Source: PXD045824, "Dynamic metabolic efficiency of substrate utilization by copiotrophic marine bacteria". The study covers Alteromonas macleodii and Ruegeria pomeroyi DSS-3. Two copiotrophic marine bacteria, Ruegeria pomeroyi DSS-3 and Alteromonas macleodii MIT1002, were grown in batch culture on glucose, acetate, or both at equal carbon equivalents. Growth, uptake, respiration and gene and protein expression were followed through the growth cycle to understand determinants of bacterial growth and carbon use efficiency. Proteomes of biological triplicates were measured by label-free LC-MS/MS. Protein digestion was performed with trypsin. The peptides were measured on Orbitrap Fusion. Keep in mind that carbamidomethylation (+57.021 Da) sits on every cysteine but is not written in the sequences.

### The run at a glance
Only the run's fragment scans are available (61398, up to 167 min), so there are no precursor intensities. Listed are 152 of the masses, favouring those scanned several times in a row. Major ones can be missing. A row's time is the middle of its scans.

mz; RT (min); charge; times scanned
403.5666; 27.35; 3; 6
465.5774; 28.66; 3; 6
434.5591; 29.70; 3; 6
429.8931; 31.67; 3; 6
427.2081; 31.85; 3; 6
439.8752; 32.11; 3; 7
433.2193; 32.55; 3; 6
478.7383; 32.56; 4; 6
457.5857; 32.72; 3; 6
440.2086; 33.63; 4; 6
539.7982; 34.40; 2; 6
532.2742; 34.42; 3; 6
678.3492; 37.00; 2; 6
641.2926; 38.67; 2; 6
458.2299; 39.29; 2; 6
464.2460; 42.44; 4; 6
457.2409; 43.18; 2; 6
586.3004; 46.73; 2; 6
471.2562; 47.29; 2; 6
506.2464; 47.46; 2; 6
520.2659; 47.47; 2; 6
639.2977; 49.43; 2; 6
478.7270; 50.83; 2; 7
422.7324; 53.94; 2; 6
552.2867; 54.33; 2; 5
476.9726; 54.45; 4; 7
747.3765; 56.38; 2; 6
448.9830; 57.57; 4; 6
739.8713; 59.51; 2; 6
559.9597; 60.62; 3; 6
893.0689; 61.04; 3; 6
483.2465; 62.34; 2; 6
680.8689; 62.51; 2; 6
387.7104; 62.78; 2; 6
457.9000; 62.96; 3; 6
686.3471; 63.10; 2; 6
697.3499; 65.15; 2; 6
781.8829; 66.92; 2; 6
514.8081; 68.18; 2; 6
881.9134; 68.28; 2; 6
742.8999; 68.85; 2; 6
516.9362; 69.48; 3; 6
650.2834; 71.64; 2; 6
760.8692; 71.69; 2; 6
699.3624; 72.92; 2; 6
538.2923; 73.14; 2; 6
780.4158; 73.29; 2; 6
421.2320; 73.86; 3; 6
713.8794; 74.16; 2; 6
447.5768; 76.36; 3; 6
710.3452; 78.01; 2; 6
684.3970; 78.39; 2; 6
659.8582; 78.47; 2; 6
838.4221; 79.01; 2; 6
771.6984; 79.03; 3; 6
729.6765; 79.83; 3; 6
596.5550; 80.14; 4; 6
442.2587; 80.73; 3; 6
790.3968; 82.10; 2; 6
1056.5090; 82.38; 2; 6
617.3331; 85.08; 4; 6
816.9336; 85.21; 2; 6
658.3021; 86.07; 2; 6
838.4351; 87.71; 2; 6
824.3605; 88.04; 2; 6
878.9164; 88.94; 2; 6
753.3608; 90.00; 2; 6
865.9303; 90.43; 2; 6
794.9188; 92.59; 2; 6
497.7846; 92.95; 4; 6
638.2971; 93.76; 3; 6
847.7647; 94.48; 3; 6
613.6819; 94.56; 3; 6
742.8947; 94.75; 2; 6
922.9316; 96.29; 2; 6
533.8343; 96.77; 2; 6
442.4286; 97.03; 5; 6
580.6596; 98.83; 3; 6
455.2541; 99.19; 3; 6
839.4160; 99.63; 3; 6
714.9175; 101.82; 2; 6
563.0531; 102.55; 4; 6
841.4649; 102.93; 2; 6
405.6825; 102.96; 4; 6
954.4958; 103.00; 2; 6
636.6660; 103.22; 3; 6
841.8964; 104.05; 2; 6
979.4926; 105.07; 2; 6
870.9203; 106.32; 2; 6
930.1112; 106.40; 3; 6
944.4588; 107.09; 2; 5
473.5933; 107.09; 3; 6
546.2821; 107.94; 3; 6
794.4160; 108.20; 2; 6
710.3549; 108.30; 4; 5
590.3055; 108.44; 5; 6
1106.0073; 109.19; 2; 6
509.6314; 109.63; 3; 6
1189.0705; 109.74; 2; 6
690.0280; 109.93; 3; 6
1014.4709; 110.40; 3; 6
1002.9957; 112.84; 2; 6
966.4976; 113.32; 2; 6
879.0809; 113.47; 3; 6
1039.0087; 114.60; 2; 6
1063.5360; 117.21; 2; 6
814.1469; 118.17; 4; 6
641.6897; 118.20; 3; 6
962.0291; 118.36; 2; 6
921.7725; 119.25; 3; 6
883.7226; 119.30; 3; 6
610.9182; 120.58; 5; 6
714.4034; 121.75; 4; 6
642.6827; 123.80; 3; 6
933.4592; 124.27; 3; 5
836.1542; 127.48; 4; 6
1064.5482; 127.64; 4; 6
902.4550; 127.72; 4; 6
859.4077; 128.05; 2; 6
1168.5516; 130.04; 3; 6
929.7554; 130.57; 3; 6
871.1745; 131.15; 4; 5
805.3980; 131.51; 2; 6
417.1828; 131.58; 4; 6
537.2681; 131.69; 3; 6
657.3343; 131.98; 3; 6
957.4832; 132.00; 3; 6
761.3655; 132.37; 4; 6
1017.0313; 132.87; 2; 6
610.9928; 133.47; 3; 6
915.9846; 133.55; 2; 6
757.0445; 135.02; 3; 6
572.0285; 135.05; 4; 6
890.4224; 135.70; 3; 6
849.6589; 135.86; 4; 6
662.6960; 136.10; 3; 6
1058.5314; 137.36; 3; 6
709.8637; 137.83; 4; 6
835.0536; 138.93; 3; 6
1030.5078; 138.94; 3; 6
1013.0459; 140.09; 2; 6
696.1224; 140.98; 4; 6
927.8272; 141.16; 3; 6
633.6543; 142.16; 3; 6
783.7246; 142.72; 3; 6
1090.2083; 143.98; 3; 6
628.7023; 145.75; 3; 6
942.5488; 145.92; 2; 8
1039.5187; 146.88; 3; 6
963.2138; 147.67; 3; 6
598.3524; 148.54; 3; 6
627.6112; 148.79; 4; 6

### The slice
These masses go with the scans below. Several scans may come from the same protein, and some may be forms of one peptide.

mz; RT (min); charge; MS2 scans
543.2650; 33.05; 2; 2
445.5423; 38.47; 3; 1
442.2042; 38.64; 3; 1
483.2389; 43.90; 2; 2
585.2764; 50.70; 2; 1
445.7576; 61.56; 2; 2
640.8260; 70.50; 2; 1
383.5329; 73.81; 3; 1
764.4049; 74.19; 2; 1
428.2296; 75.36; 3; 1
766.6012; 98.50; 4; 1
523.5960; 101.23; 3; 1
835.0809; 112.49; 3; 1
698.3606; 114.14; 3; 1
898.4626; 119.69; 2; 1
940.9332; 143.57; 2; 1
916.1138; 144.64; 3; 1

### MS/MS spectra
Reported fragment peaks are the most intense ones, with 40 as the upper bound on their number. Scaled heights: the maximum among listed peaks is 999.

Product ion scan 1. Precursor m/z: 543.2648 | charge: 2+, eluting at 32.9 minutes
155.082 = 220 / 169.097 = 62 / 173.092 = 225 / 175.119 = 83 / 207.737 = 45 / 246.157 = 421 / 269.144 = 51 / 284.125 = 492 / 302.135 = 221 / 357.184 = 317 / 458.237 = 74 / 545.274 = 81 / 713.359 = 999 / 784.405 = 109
Best hit: ATEAPASPDAR
Assignment confidence: 0.99
Source protein: histidine kinase (SPO2361, Q5LQX2)
Explained peaks: {"175.119": "y1", "246.157": "y2", "458.237": "y4", "545.274": "y5", "713.359": "y7", "357.184": "y7^2", "173.092": "b2", "302.135": "b3", "155.082": "b2-18", "284.125": "b3-18", "169.097": "internal-AP"}

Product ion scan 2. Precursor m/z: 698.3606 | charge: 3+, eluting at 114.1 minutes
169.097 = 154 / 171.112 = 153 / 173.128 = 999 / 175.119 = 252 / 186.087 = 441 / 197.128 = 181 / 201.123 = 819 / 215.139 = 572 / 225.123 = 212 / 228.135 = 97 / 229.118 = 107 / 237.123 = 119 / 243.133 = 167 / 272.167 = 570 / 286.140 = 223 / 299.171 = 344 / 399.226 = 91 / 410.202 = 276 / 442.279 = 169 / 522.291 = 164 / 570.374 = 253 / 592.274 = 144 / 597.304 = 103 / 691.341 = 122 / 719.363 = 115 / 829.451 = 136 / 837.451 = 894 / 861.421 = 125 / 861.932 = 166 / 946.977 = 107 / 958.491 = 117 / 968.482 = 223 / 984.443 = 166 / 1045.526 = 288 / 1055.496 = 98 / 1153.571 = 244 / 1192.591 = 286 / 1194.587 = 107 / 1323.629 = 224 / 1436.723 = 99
Best hit: no peptide assigned

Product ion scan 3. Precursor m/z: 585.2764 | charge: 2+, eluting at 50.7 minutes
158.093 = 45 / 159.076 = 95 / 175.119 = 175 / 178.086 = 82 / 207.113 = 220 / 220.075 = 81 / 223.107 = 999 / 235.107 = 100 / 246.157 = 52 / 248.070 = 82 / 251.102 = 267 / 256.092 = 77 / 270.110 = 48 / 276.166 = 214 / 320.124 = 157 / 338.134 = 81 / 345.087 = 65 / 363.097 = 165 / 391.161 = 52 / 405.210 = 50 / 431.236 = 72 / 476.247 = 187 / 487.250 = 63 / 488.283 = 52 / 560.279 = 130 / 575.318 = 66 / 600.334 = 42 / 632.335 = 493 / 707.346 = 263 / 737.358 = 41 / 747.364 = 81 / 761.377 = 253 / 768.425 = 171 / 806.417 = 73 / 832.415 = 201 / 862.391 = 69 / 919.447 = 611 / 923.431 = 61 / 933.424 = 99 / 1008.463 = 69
Best hit: SYSAEGVAETR
Assignment confidence: 0.99
Source protein: Cyclic nucleotide-binding protein (SPO0395, Q5LWE7)
Explained peaks: {"175.119": "y1", "276.166": "y2", "405.210": "y3", "476.247": "y4", "575.318": "y5", "632.335": "y6", "761.377": "y7", "832.415": "y8", "919.447": "y9", "251.102": "b2", "338.134": "b3", "158.093": "y1-17", "320.124": "b3-18", "391.161": "b4-18", "223.107": "a2", "159.076": "internal-SA"}
Probable co-eluting peptide: AYADGSDLEAR (2+), giving b2 235.107, y2 246.157, y4 488.283, y7 747.364, y8 862.391, y9 933.424

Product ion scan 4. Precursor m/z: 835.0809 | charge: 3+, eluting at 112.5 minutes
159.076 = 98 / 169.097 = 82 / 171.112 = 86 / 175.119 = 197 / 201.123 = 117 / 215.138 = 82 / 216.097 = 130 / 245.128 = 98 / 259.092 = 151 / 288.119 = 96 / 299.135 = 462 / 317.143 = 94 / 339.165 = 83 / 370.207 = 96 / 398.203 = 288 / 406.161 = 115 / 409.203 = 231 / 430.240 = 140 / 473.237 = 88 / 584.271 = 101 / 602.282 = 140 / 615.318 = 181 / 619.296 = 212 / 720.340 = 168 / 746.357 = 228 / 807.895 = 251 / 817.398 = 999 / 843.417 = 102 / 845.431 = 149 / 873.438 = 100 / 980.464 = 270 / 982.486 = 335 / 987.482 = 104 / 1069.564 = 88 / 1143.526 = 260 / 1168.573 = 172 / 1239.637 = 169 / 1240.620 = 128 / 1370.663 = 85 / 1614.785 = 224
Best hit: SGATVLSAEAPFMASVHVMGGAPGTR as its M+2 isotope
Assignment confidence: 0.55
Not ruled out: SGATVLTADAPFMASVHVMGGAPGTR as its M+2 isotope, 0.40
Source protein: Peptidase, T4 family (SPO0129, Q5LWS1), if the peptide is right
Explained peaks under the best match: {"175.119": "y1", "430.240": "y4", "615.318": "y7", "746.357": "y8", "845.431": "y9", "982.486": "y10", "1168.573": "y12", "1239.637": "y13", "1370.663": "y14", "1614.785": "y16", "807.895": "y16^2", "843.417": "y17^2", "216.097": "b3", "317.143": "b4", "299.135": "b4-18", "398.203": "b5-18", "159.076": "internal-SA", "169.097": "internal-AP", "201.123": "internal-TV", "245.128": "internal-PF", "288.119": "internal-SAE"}

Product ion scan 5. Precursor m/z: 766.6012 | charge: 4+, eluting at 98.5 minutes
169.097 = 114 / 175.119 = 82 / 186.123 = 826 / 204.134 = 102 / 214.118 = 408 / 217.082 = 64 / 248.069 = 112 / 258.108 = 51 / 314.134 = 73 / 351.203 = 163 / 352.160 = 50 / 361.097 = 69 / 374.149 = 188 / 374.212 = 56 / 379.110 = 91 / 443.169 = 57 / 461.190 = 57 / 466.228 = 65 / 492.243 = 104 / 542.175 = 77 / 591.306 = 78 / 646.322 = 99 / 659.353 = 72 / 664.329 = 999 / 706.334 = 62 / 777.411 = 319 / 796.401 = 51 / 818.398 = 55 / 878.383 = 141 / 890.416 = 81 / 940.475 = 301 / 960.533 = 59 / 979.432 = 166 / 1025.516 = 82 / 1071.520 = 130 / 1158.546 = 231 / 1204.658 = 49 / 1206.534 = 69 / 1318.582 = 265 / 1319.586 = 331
Best hit: no peptide assigned
Some peaks fit a peptide that may have been co-isolated: TDIAFDHYVSGITGDDVSETR (3+), giving y1 175.119, b2 217.082, y4 492.243, y5 591.306, y6 706.334, y8 878.383, y9 979.432

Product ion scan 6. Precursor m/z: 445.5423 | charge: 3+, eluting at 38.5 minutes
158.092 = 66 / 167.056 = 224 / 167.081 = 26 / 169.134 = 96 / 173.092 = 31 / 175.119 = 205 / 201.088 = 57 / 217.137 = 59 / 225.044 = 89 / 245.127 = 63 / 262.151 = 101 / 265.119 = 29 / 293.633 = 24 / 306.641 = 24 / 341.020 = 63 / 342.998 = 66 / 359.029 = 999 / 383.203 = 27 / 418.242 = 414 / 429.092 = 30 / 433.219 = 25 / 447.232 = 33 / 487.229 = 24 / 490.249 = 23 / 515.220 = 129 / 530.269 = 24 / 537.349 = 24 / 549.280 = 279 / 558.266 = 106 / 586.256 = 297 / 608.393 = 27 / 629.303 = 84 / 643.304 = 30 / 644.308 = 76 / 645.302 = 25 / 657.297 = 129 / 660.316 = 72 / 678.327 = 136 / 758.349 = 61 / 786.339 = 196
Best hit: ERDNAAEMGVSR
Assignment confidence: 0.99
Source protein: Transcriptional regulator, GntR family (SPO2434, Q5LQQ4)
Explained peaks: {"175.119": "y1", "262.151": "y2", "418.242": "y4", "549.280": "y5", "678.327": "y6", "515.220": "b4", "586.256": "b5", "293.633": "b5^2", "657.297": "b6", "786.339": "b7", "158.092": "y1-17", "245.127": "y2-17", "660.316": "y6-18", "487.229": "a4", "558.266": "a5", "629.303": "a6", "758.349": "a7", "173.092": "internal-AE-28", "201.088": "internal-AE"}

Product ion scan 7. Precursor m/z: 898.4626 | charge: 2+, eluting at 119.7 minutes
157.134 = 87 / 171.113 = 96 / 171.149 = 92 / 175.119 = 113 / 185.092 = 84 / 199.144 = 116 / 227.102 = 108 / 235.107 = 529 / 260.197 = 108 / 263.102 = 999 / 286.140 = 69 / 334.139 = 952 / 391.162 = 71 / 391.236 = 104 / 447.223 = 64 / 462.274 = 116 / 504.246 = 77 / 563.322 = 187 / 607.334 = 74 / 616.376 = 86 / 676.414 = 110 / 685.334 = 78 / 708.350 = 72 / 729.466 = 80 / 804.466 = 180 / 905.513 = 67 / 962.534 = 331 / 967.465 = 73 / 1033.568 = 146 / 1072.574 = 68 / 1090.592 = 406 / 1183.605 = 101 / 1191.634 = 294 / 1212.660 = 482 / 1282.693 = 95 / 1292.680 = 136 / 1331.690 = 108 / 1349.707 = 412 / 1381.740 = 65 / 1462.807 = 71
Best hit: DFALGTTGAGTGALTAMLK
Assignment confidence: 0.99
Source protein: Peptidase, T4 family (SPO0129, Q5LWS1)
Explained peaks: {"260.197": "y2", "391.236": "y3", "462.274": "y4", "563.322": "y5", "804.466": "y8", "905.513": "y9", "962.534": "y10", "1033.568": "y11", "1090.592": "y12", "1191.634": "y13", "1292.680": "y14", "1349.707": "y15", "263.102": "b2", "334.139": "b3", "447.223": "b4", "504.246": "b5", "1072.574": "y12-18", "1331.690": "y15-18", "235.107": "a2", "171.113": "internal-LG"}

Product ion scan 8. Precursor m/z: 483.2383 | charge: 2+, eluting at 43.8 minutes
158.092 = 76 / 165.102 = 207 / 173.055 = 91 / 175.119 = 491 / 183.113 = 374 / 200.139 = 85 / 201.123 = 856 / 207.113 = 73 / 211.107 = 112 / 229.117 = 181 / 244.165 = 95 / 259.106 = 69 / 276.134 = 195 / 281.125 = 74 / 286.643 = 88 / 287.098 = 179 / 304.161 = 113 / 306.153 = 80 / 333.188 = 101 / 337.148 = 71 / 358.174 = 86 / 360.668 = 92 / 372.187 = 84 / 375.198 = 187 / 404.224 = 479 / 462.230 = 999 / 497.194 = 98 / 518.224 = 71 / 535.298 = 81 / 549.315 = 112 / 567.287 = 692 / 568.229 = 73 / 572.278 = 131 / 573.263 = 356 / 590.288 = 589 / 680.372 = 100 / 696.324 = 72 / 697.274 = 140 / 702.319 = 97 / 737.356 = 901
Best hit: EVFQSAER
Assignment confidence: 0.99
Source protein: TRAP dicarboxylate transporter, DctP subunit, putative (SPOA0280, Q5LKU9)
Explained peaks: {"175.119": "y1", "304.161": "y2", "375.198": "y3", "462.230": "y4", "590.288": "y5", "737.356": "y6", "229.117": "b2", "158.092": "y1-17", "572.278": "y5-18", "286.643": "y5-18^2", "360.668": "y6-17^2", "211.107": "b2-18", "358.174": "b3-18", "573.263": "b5-18", "201.123": "a2", "276.134": "internal-FQ"}

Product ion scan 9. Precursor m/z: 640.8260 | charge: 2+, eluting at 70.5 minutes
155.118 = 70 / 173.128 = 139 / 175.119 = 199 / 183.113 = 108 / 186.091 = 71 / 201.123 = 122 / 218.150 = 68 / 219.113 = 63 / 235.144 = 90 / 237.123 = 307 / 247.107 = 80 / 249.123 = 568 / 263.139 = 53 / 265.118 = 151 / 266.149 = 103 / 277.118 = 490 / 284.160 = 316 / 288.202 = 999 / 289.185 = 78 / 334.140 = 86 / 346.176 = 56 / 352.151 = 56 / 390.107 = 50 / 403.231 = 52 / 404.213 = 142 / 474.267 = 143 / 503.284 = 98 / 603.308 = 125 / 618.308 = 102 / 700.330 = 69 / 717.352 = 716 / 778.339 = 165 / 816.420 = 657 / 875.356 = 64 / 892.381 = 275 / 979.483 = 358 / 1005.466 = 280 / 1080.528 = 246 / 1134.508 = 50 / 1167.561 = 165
Best hit: LSTYVNEADIR
Assignment confidence: 0.99
Source protein: TRAP dicarboxylate transporter, DctP subunit, putative (SPOA0280, Q5LKU9)
Explained peaks: {"175.119": "y1", "288.202": "y2", "403.231": "y3", "474.267": "y4", "603.308": "y5", "717.352": "y6", "816.420": "y7", "979.483": "y8", "1080.528": "y9", "1167.561": "y10", "201.123": "b2", "700.330": "y6-17", "183.113": "b2-18", "284.160": "b3-18", "173.128": "a2", "235.144": "internal-YV-28", "237.123": "internal-TY-28", "247.107": "internal-TY-18", "263.139": "internal-YV", "265.118": "internal-TY", "334.140": "internal-STY-18", "352.151": "internal-STY"}
Probable co-eluting peptide: FELNCDVDAAK (2+), giving y2 218.150, b2 277.118, y3 289.185, y4 404.213, y5 503.284, y6 618.308, y7 778.339, y8 892.381, y9 1005.466, y10 1134.508

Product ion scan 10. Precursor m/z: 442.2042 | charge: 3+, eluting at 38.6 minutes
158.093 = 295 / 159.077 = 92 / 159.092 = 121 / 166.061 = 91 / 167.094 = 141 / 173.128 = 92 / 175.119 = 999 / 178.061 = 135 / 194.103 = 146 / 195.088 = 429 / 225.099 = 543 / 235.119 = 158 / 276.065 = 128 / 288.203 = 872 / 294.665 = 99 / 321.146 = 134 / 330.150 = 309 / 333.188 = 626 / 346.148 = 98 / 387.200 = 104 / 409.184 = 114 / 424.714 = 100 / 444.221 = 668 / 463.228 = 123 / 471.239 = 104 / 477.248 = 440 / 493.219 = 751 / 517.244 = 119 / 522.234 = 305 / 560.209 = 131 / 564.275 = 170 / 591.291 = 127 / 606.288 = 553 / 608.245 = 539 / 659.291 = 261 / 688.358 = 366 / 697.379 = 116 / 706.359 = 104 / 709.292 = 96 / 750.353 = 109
Best hit: LKCDVTDCASR
Assignment confidence: 0.99
Source protein: histidine kinase (SPO2361, Q5LQX2)
Explained peaks: {"175.119": "y1", "333.188": "y3", "493.219": "y4", "608.245": "y5", "709.292": "y6", "517.244": "b4", "158.093": "y1-17", "346.148": "y6-18^2"}

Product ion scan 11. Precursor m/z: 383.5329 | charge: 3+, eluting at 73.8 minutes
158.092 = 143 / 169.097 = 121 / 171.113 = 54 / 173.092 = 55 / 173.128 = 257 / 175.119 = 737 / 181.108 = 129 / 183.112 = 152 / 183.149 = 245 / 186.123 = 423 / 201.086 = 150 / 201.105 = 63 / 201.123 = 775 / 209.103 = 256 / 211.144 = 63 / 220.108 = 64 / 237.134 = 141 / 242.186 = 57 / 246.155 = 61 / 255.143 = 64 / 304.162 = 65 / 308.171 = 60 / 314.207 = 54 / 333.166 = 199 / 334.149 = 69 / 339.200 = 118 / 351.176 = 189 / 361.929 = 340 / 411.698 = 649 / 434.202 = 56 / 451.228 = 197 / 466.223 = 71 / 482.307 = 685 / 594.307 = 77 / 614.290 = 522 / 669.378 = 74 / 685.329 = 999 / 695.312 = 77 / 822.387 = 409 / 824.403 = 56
Best hit: INVHAYFER
Assignment confidence: 0.99
Source protein: Transcriptional regulator, GntR family (SPO2434, Q5LQQ4)
Explained peaks: {"175.119": "y1", "304.162": "y2", "451.228": "y3", "614.290": "y4", "685.329": "y5", "822.387": "y6", "411.698": "y6^2", "158.092": "y1-17", "434.202": "y3-17", "181.108": "internal-HA-28", "209.103": "internal-HA", "237.134": "internal-VH", "308.171": "internal-VHA", "351.176": "internal-NVH"}

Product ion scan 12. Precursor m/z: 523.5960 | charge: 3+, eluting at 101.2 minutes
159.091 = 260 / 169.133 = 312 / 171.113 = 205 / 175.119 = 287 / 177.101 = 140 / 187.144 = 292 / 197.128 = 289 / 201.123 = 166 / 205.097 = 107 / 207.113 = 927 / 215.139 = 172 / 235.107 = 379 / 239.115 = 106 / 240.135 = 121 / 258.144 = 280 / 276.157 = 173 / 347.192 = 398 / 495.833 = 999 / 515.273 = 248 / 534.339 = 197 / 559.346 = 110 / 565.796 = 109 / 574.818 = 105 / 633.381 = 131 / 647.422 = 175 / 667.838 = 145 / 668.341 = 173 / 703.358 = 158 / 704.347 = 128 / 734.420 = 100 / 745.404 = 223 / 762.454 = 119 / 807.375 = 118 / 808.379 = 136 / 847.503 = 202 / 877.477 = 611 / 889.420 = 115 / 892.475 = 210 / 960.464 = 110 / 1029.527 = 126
Best hit: YAGFTHFADLVAEK
Assignment confidence: 0.99
Source protein: TRAP dicarboxylate transporter, DctP subunit, putative (SPOA0280, Q5LKU9)
Explained peaks: {"276.157": "y2", "347.192": "y3", "559.346": "y5", "745.404": "y7", "892.475": "y8", "1029.527": "y9", "515.273": "y9^2", "565.796": "y10^2", "667.838": "y12^2", "703.358": "y13^2", "235.107": "b2", "258.144": "y2-18", "207.113": "a2", "668.341": "y12^2 iso1"}

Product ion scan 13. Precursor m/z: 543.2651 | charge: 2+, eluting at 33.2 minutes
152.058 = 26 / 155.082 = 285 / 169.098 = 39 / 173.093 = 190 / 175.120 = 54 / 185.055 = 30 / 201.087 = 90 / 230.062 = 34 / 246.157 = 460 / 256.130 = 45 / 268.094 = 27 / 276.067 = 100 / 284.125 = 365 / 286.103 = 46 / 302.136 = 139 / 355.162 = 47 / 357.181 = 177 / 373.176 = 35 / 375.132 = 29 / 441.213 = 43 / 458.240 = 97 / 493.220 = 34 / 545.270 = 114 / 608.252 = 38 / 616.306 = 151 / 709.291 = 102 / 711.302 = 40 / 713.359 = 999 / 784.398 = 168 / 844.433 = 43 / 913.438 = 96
The same precursor as scan 1 and at about the same time. Recurring here: that scan's b2, b3, y1, y2, y4, y5, y7 and y7^2.
Best hit: ATEAPASPDAR
Assignment confidence: 0.99
Source protein: histidine kinase (SPO2361, Q5LQX2)
Explained peaks: {"175.120": "y1", "246.157": "y2", "458.240": "y4", "545.270": "y5", "616.306": "y6", "713.359": "y7", "357.181": "y7^2", "784.398": "y8", "913.438": "y9", "173.093": "b2", "302.136": "b3", "373.176": "b4", "441.213": "y4-17", "155.082": "b2-18", "284.125": "b3-18", "355.162": "b4-18", "169.098": "internal-AP", "201.087": "internal-EA", "256.130": "internal-PAS"}

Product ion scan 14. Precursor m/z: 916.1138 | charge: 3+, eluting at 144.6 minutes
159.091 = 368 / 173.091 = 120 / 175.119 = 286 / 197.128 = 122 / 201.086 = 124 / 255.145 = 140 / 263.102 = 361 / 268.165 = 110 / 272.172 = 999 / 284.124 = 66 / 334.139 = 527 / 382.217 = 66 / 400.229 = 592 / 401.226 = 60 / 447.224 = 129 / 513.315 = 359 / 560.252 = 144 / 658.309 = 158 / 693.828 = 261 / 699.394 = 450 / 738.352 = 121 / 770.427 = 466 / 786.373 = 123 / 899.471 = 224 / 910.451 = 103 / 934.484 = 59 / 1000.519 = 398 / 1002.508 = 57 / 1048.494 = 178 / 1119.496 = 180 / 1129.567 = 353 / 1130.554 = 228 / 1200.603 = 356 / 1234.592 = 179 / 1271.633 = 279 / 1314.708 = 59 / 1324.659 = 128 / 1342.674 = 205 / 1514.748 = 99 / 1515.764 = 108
Best hit: FDALSADEQAALTAAAAETEAWLQPR
Assignment confidence: 0.99
Source protein: TRAP dicarboxylate transporter, DctP subunit, putative (SPOA0280, Q5LKU9)
Explained peaks: {"175.119": "y1", "272.172": "y2", "400.229": "y3", "513.315": "y4", "699.394": "y5", "770.427": "y6", "899.471": "y7", "1000.519": "y8", "1129.567": "y9", "1200.603": "y10", "1271.633": "y11", "1342.674": "y12", "1514.748": "y14", "263.102": "b2", "334.139": "b3", "447.224": "b4", "1119.496": "b11", "255.145": "y2-17", "382.217": "y3-18", "1324.659": "y12-18", "910.451": "p-17^3", "173.091": "internal-TA", "201.086": "internal-AE", "159.091": "imm. W", "1515.764": "y14 iso1"}

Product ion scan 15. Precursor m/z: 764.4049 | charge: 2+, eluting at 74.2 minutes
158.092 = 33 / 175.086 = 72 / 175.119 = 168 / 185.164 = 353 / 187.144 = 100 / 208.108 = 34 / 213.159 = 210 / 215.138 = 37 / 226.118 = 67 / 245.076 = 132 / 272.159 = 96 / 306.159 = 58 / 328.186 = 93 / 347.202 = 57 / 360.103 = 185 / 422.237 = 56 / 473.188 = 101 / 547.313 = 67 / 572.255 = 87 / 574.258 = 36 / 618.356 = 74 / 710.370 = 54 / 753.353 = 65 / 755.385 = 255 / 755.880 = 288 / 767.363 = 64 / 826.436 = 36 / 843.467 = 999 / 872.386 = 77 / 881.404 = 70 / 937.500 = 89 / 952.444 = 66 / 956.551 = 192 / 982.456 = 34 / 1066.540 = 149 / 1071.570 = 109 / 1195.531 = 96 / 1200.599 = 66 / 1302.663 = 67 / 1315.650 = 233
Best hit: LVDEDLPQATVATR
Assignment confidence: 0.99
Source protein: histidine kinase (SPO2361, Q5LQX2)
Explained peaks: {"175.119": "y1", "347.202": "y3", "547.313": "y5", "618.356": "y6", "843.467": "y8", "422.237": "y8^2", "956.551": "y9", "1071.570": "y10", "1315.650": "y12", "213.159": "b2", "328.186": "b3", "572.255": "b5", "158.092": "y1-17", "826.436": "y8-17", "185.164": "a2", "226.118": "internal-PQ", "245.076": "internal-DE", "272.159": "internal-ATV", "360.103": "internal-DED", "473.188": "internal-DEDL"}

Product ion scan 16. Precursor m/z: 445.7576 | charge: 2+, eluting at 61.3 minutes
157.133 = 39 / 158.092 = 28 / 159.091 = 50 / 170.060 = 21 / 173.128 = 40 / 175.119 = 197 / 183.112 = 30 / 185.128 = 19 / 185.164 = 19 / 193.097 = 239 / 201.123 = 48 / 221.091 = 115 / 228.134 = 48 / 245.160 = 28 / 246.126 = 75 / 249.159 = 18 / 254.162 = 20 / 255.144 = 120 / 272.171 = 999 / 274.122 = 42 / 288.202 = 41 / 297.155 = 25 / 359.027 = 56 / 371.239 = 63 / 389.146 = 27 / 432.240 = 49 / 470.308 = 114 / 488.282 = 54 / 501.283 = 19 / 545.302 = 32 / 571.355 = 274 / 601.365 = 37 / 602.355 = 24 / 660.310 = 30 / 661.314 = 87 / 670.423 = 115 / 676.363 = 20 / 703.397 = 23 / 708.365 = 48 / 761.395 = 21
Best hit: GYVTVVPR
Assignment confidence: 0.90
Explained peaks: {"175.119": "y1", "272.171": "y2", "371.239": "y3", "470.308": "y4", "571.355": "y5", "670.423": "y6", "221.091": "b2", "158.092": "y1-17", "254.162": "y2-18", "255.144": "y2-17", "193.097": "a2", "173.128": "internal-VT-28", "183.112": "internal-VT-18", "201.123": "internal-VT"}

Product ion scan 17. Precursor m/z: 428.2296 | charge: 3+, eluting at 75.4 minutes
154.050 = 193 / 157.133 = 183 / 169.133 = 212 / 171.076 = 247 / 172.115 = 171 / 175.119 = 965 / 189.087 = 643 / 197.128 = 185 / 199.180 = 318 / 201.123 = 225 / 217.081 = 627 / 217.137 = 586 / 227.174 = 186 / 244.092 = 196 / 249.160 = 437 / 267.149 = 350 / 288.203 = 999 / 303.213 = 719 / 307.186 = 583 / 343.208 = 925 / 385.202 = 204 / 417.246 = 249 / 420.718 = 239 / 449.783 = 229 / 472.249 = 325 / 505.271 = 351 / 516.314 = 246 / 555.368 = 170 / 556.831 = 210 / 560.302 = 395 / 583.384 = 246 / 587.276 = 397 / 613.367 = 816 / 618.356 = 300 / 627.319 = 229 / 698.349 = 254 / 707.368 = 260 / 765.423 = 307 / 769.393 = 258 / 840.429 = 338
Best hit: SELLAAASHDLR
Assignment confidence: 0.99
Source protein: histidine kinase (SPO2361, Q5LQX2)
Explained peaks: {"175.119": "y1", "288.203": "y2", "627.319": "y5", "769.393": "y7", "385.202": "y7^2", "840.429": "y8", "420.718": "y8^2", "217.081": "b2", "189.087": "a2"}

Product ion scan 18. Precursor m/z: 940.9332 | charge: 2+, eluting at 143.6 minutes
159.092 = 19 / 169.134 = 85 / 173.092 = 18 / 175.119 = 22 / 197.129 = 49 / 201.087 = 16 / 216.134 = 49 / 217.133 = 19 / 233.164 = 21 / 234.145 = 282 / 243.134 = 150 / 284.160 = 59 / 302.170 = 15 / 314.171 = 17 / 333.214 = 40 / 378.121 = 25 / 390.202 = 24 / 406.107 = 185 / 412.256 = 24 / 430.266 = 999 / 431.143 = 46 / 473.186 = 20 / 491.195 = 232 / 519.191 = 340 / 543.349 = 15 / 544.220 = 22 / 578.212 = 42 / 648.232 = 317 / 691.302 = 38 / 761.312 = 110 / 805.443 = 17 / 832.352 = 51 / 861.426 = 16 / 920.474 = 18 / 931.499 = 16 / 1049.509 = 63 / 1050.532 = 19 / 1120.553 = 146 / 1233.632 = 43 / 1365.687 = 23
Best hit: unknown

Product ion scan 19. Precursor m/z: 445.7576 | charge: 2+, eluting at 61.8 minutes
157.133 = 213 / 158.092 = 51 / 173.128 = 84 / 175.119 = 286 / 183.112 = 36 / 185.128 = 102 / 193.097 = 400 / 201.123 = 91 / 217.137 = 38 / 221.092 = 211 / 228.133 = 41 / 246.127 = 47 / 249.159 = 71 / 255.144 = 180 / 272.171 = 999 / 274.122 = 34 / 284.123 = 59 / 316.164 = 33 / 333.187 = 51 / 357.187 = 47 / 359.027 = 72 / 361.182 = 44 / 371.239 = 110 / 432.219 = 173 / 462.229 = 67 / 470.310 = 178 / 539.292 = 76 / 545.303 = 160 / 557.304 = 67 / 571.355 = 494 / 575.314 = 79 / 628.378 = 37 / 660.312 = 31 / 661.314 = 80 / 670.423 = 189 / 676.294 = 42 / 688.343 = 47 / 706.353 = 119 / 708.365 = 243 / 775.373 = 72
Same precursor as scan 16 and at about the same time. Recurring here: scan 16's b2, y1, y2, y3, y4, y5 and y6.
Best hit: GYVTVVPR
Assignment confidence: 0.90
Explained peaks: {"175.119": "y1", "272.171": "y2", "371.239": "y3", "470.310": "y4", "571.355": "y5", "670.423": "y6", "221.092": "b2", "158.092": "y1-17", "255.144": "y2-17", "193.097": "a2", "173.128": "internal-VT-28", "183.112": "internal-VT-18", "201.123": "internal-VT"}
Probable co-eluting peptide: ALYLAGER (2+), giving b2 185.128, y3 361.182, y4 432.219, y5 545.303, y6 708.365

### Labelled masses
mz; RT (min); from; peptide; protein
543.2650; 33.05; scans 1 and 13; ATEAPASPDAR; histidine kinase (Q5LQX2)
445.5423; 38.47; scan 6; ERDNAAEMGVSR; Transcriptional regulator, GntR family (Q5LQQ4)
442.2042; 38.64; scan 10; LKCDVTDCASR; histidine kinase (Q5LQX2)
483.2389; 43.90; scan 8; EVFQSAER; TRAP dicarboxylate transporter, DctP subunit, putative (Q5LKU9)
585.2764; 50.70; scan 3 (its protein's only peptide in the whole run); SYSAEGVAETR; Cyclic nucleotide-binding protein (Q5LWE7) (rests on one peptide)
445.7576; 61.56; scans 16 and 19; GYVTVVPR; -
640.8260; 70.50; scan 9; LSTYVNEADIR; TRAP dicarboxylate transporter, DctP subunit, putative (Q5LKU9)
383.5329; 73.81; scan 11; INVHAYFER; Transcriptional regulator, GntR family (Q5LQQ4)
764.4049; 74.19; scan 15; LVDEDLPQATVATR; histidine kinase (Q5LQX2)
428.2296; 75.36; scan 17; SELLAAASHDLR; histidine kinase (Q5LQX2)
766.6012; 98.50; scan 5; unlabelled; -
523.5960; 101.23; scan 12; YAGFTHFADLVAEK; TRAP dicarboxylate transporter, DctP subunit, putative (Q5LKU9)
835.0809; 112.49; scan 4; SGATVLSAEAPFMASVHVMGGAPGTR as its M+2 isotope (uncertain); Peptidase, T4 family (Q5LWS1), if the peptide is right
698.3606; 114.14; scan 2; unlabelled; -
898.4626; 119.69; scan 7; DFALGTTGAGTGALTAMLK; Peptidase, T4 family (Q5LWS1)
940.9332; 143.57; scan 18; unlabelled; -
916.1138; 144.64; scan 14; FDALSADEQAALTAAAAETEAWLQPR; TRAP dicarboxylate transporter, DctP subunit, putative (Q5LKU9)

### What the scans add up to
- Scans 1, 10, 13, 15 and 17: 4 peptides of histidine kinase (SPO2361, Q5LQX2). These scans cover residues 45-58, 151-161, 361-372 and 618-628 of its 722 residues.
- Scans 6 and 11: 2 peptides of Transcriptional regulator, GntR family (SPO2434, Q5LQQ4). These scans cover residues 41-52 and 215-223 of its 235 residues.
- Scans 8, 9, 12 and 14: 4 peptides of TRAP dicarboxylate transporter, DctP subunit, putative (SPOA0280, Q5LKU9). These scans cover residues 32-56, 191-198 and 242-267 of its 331 residues.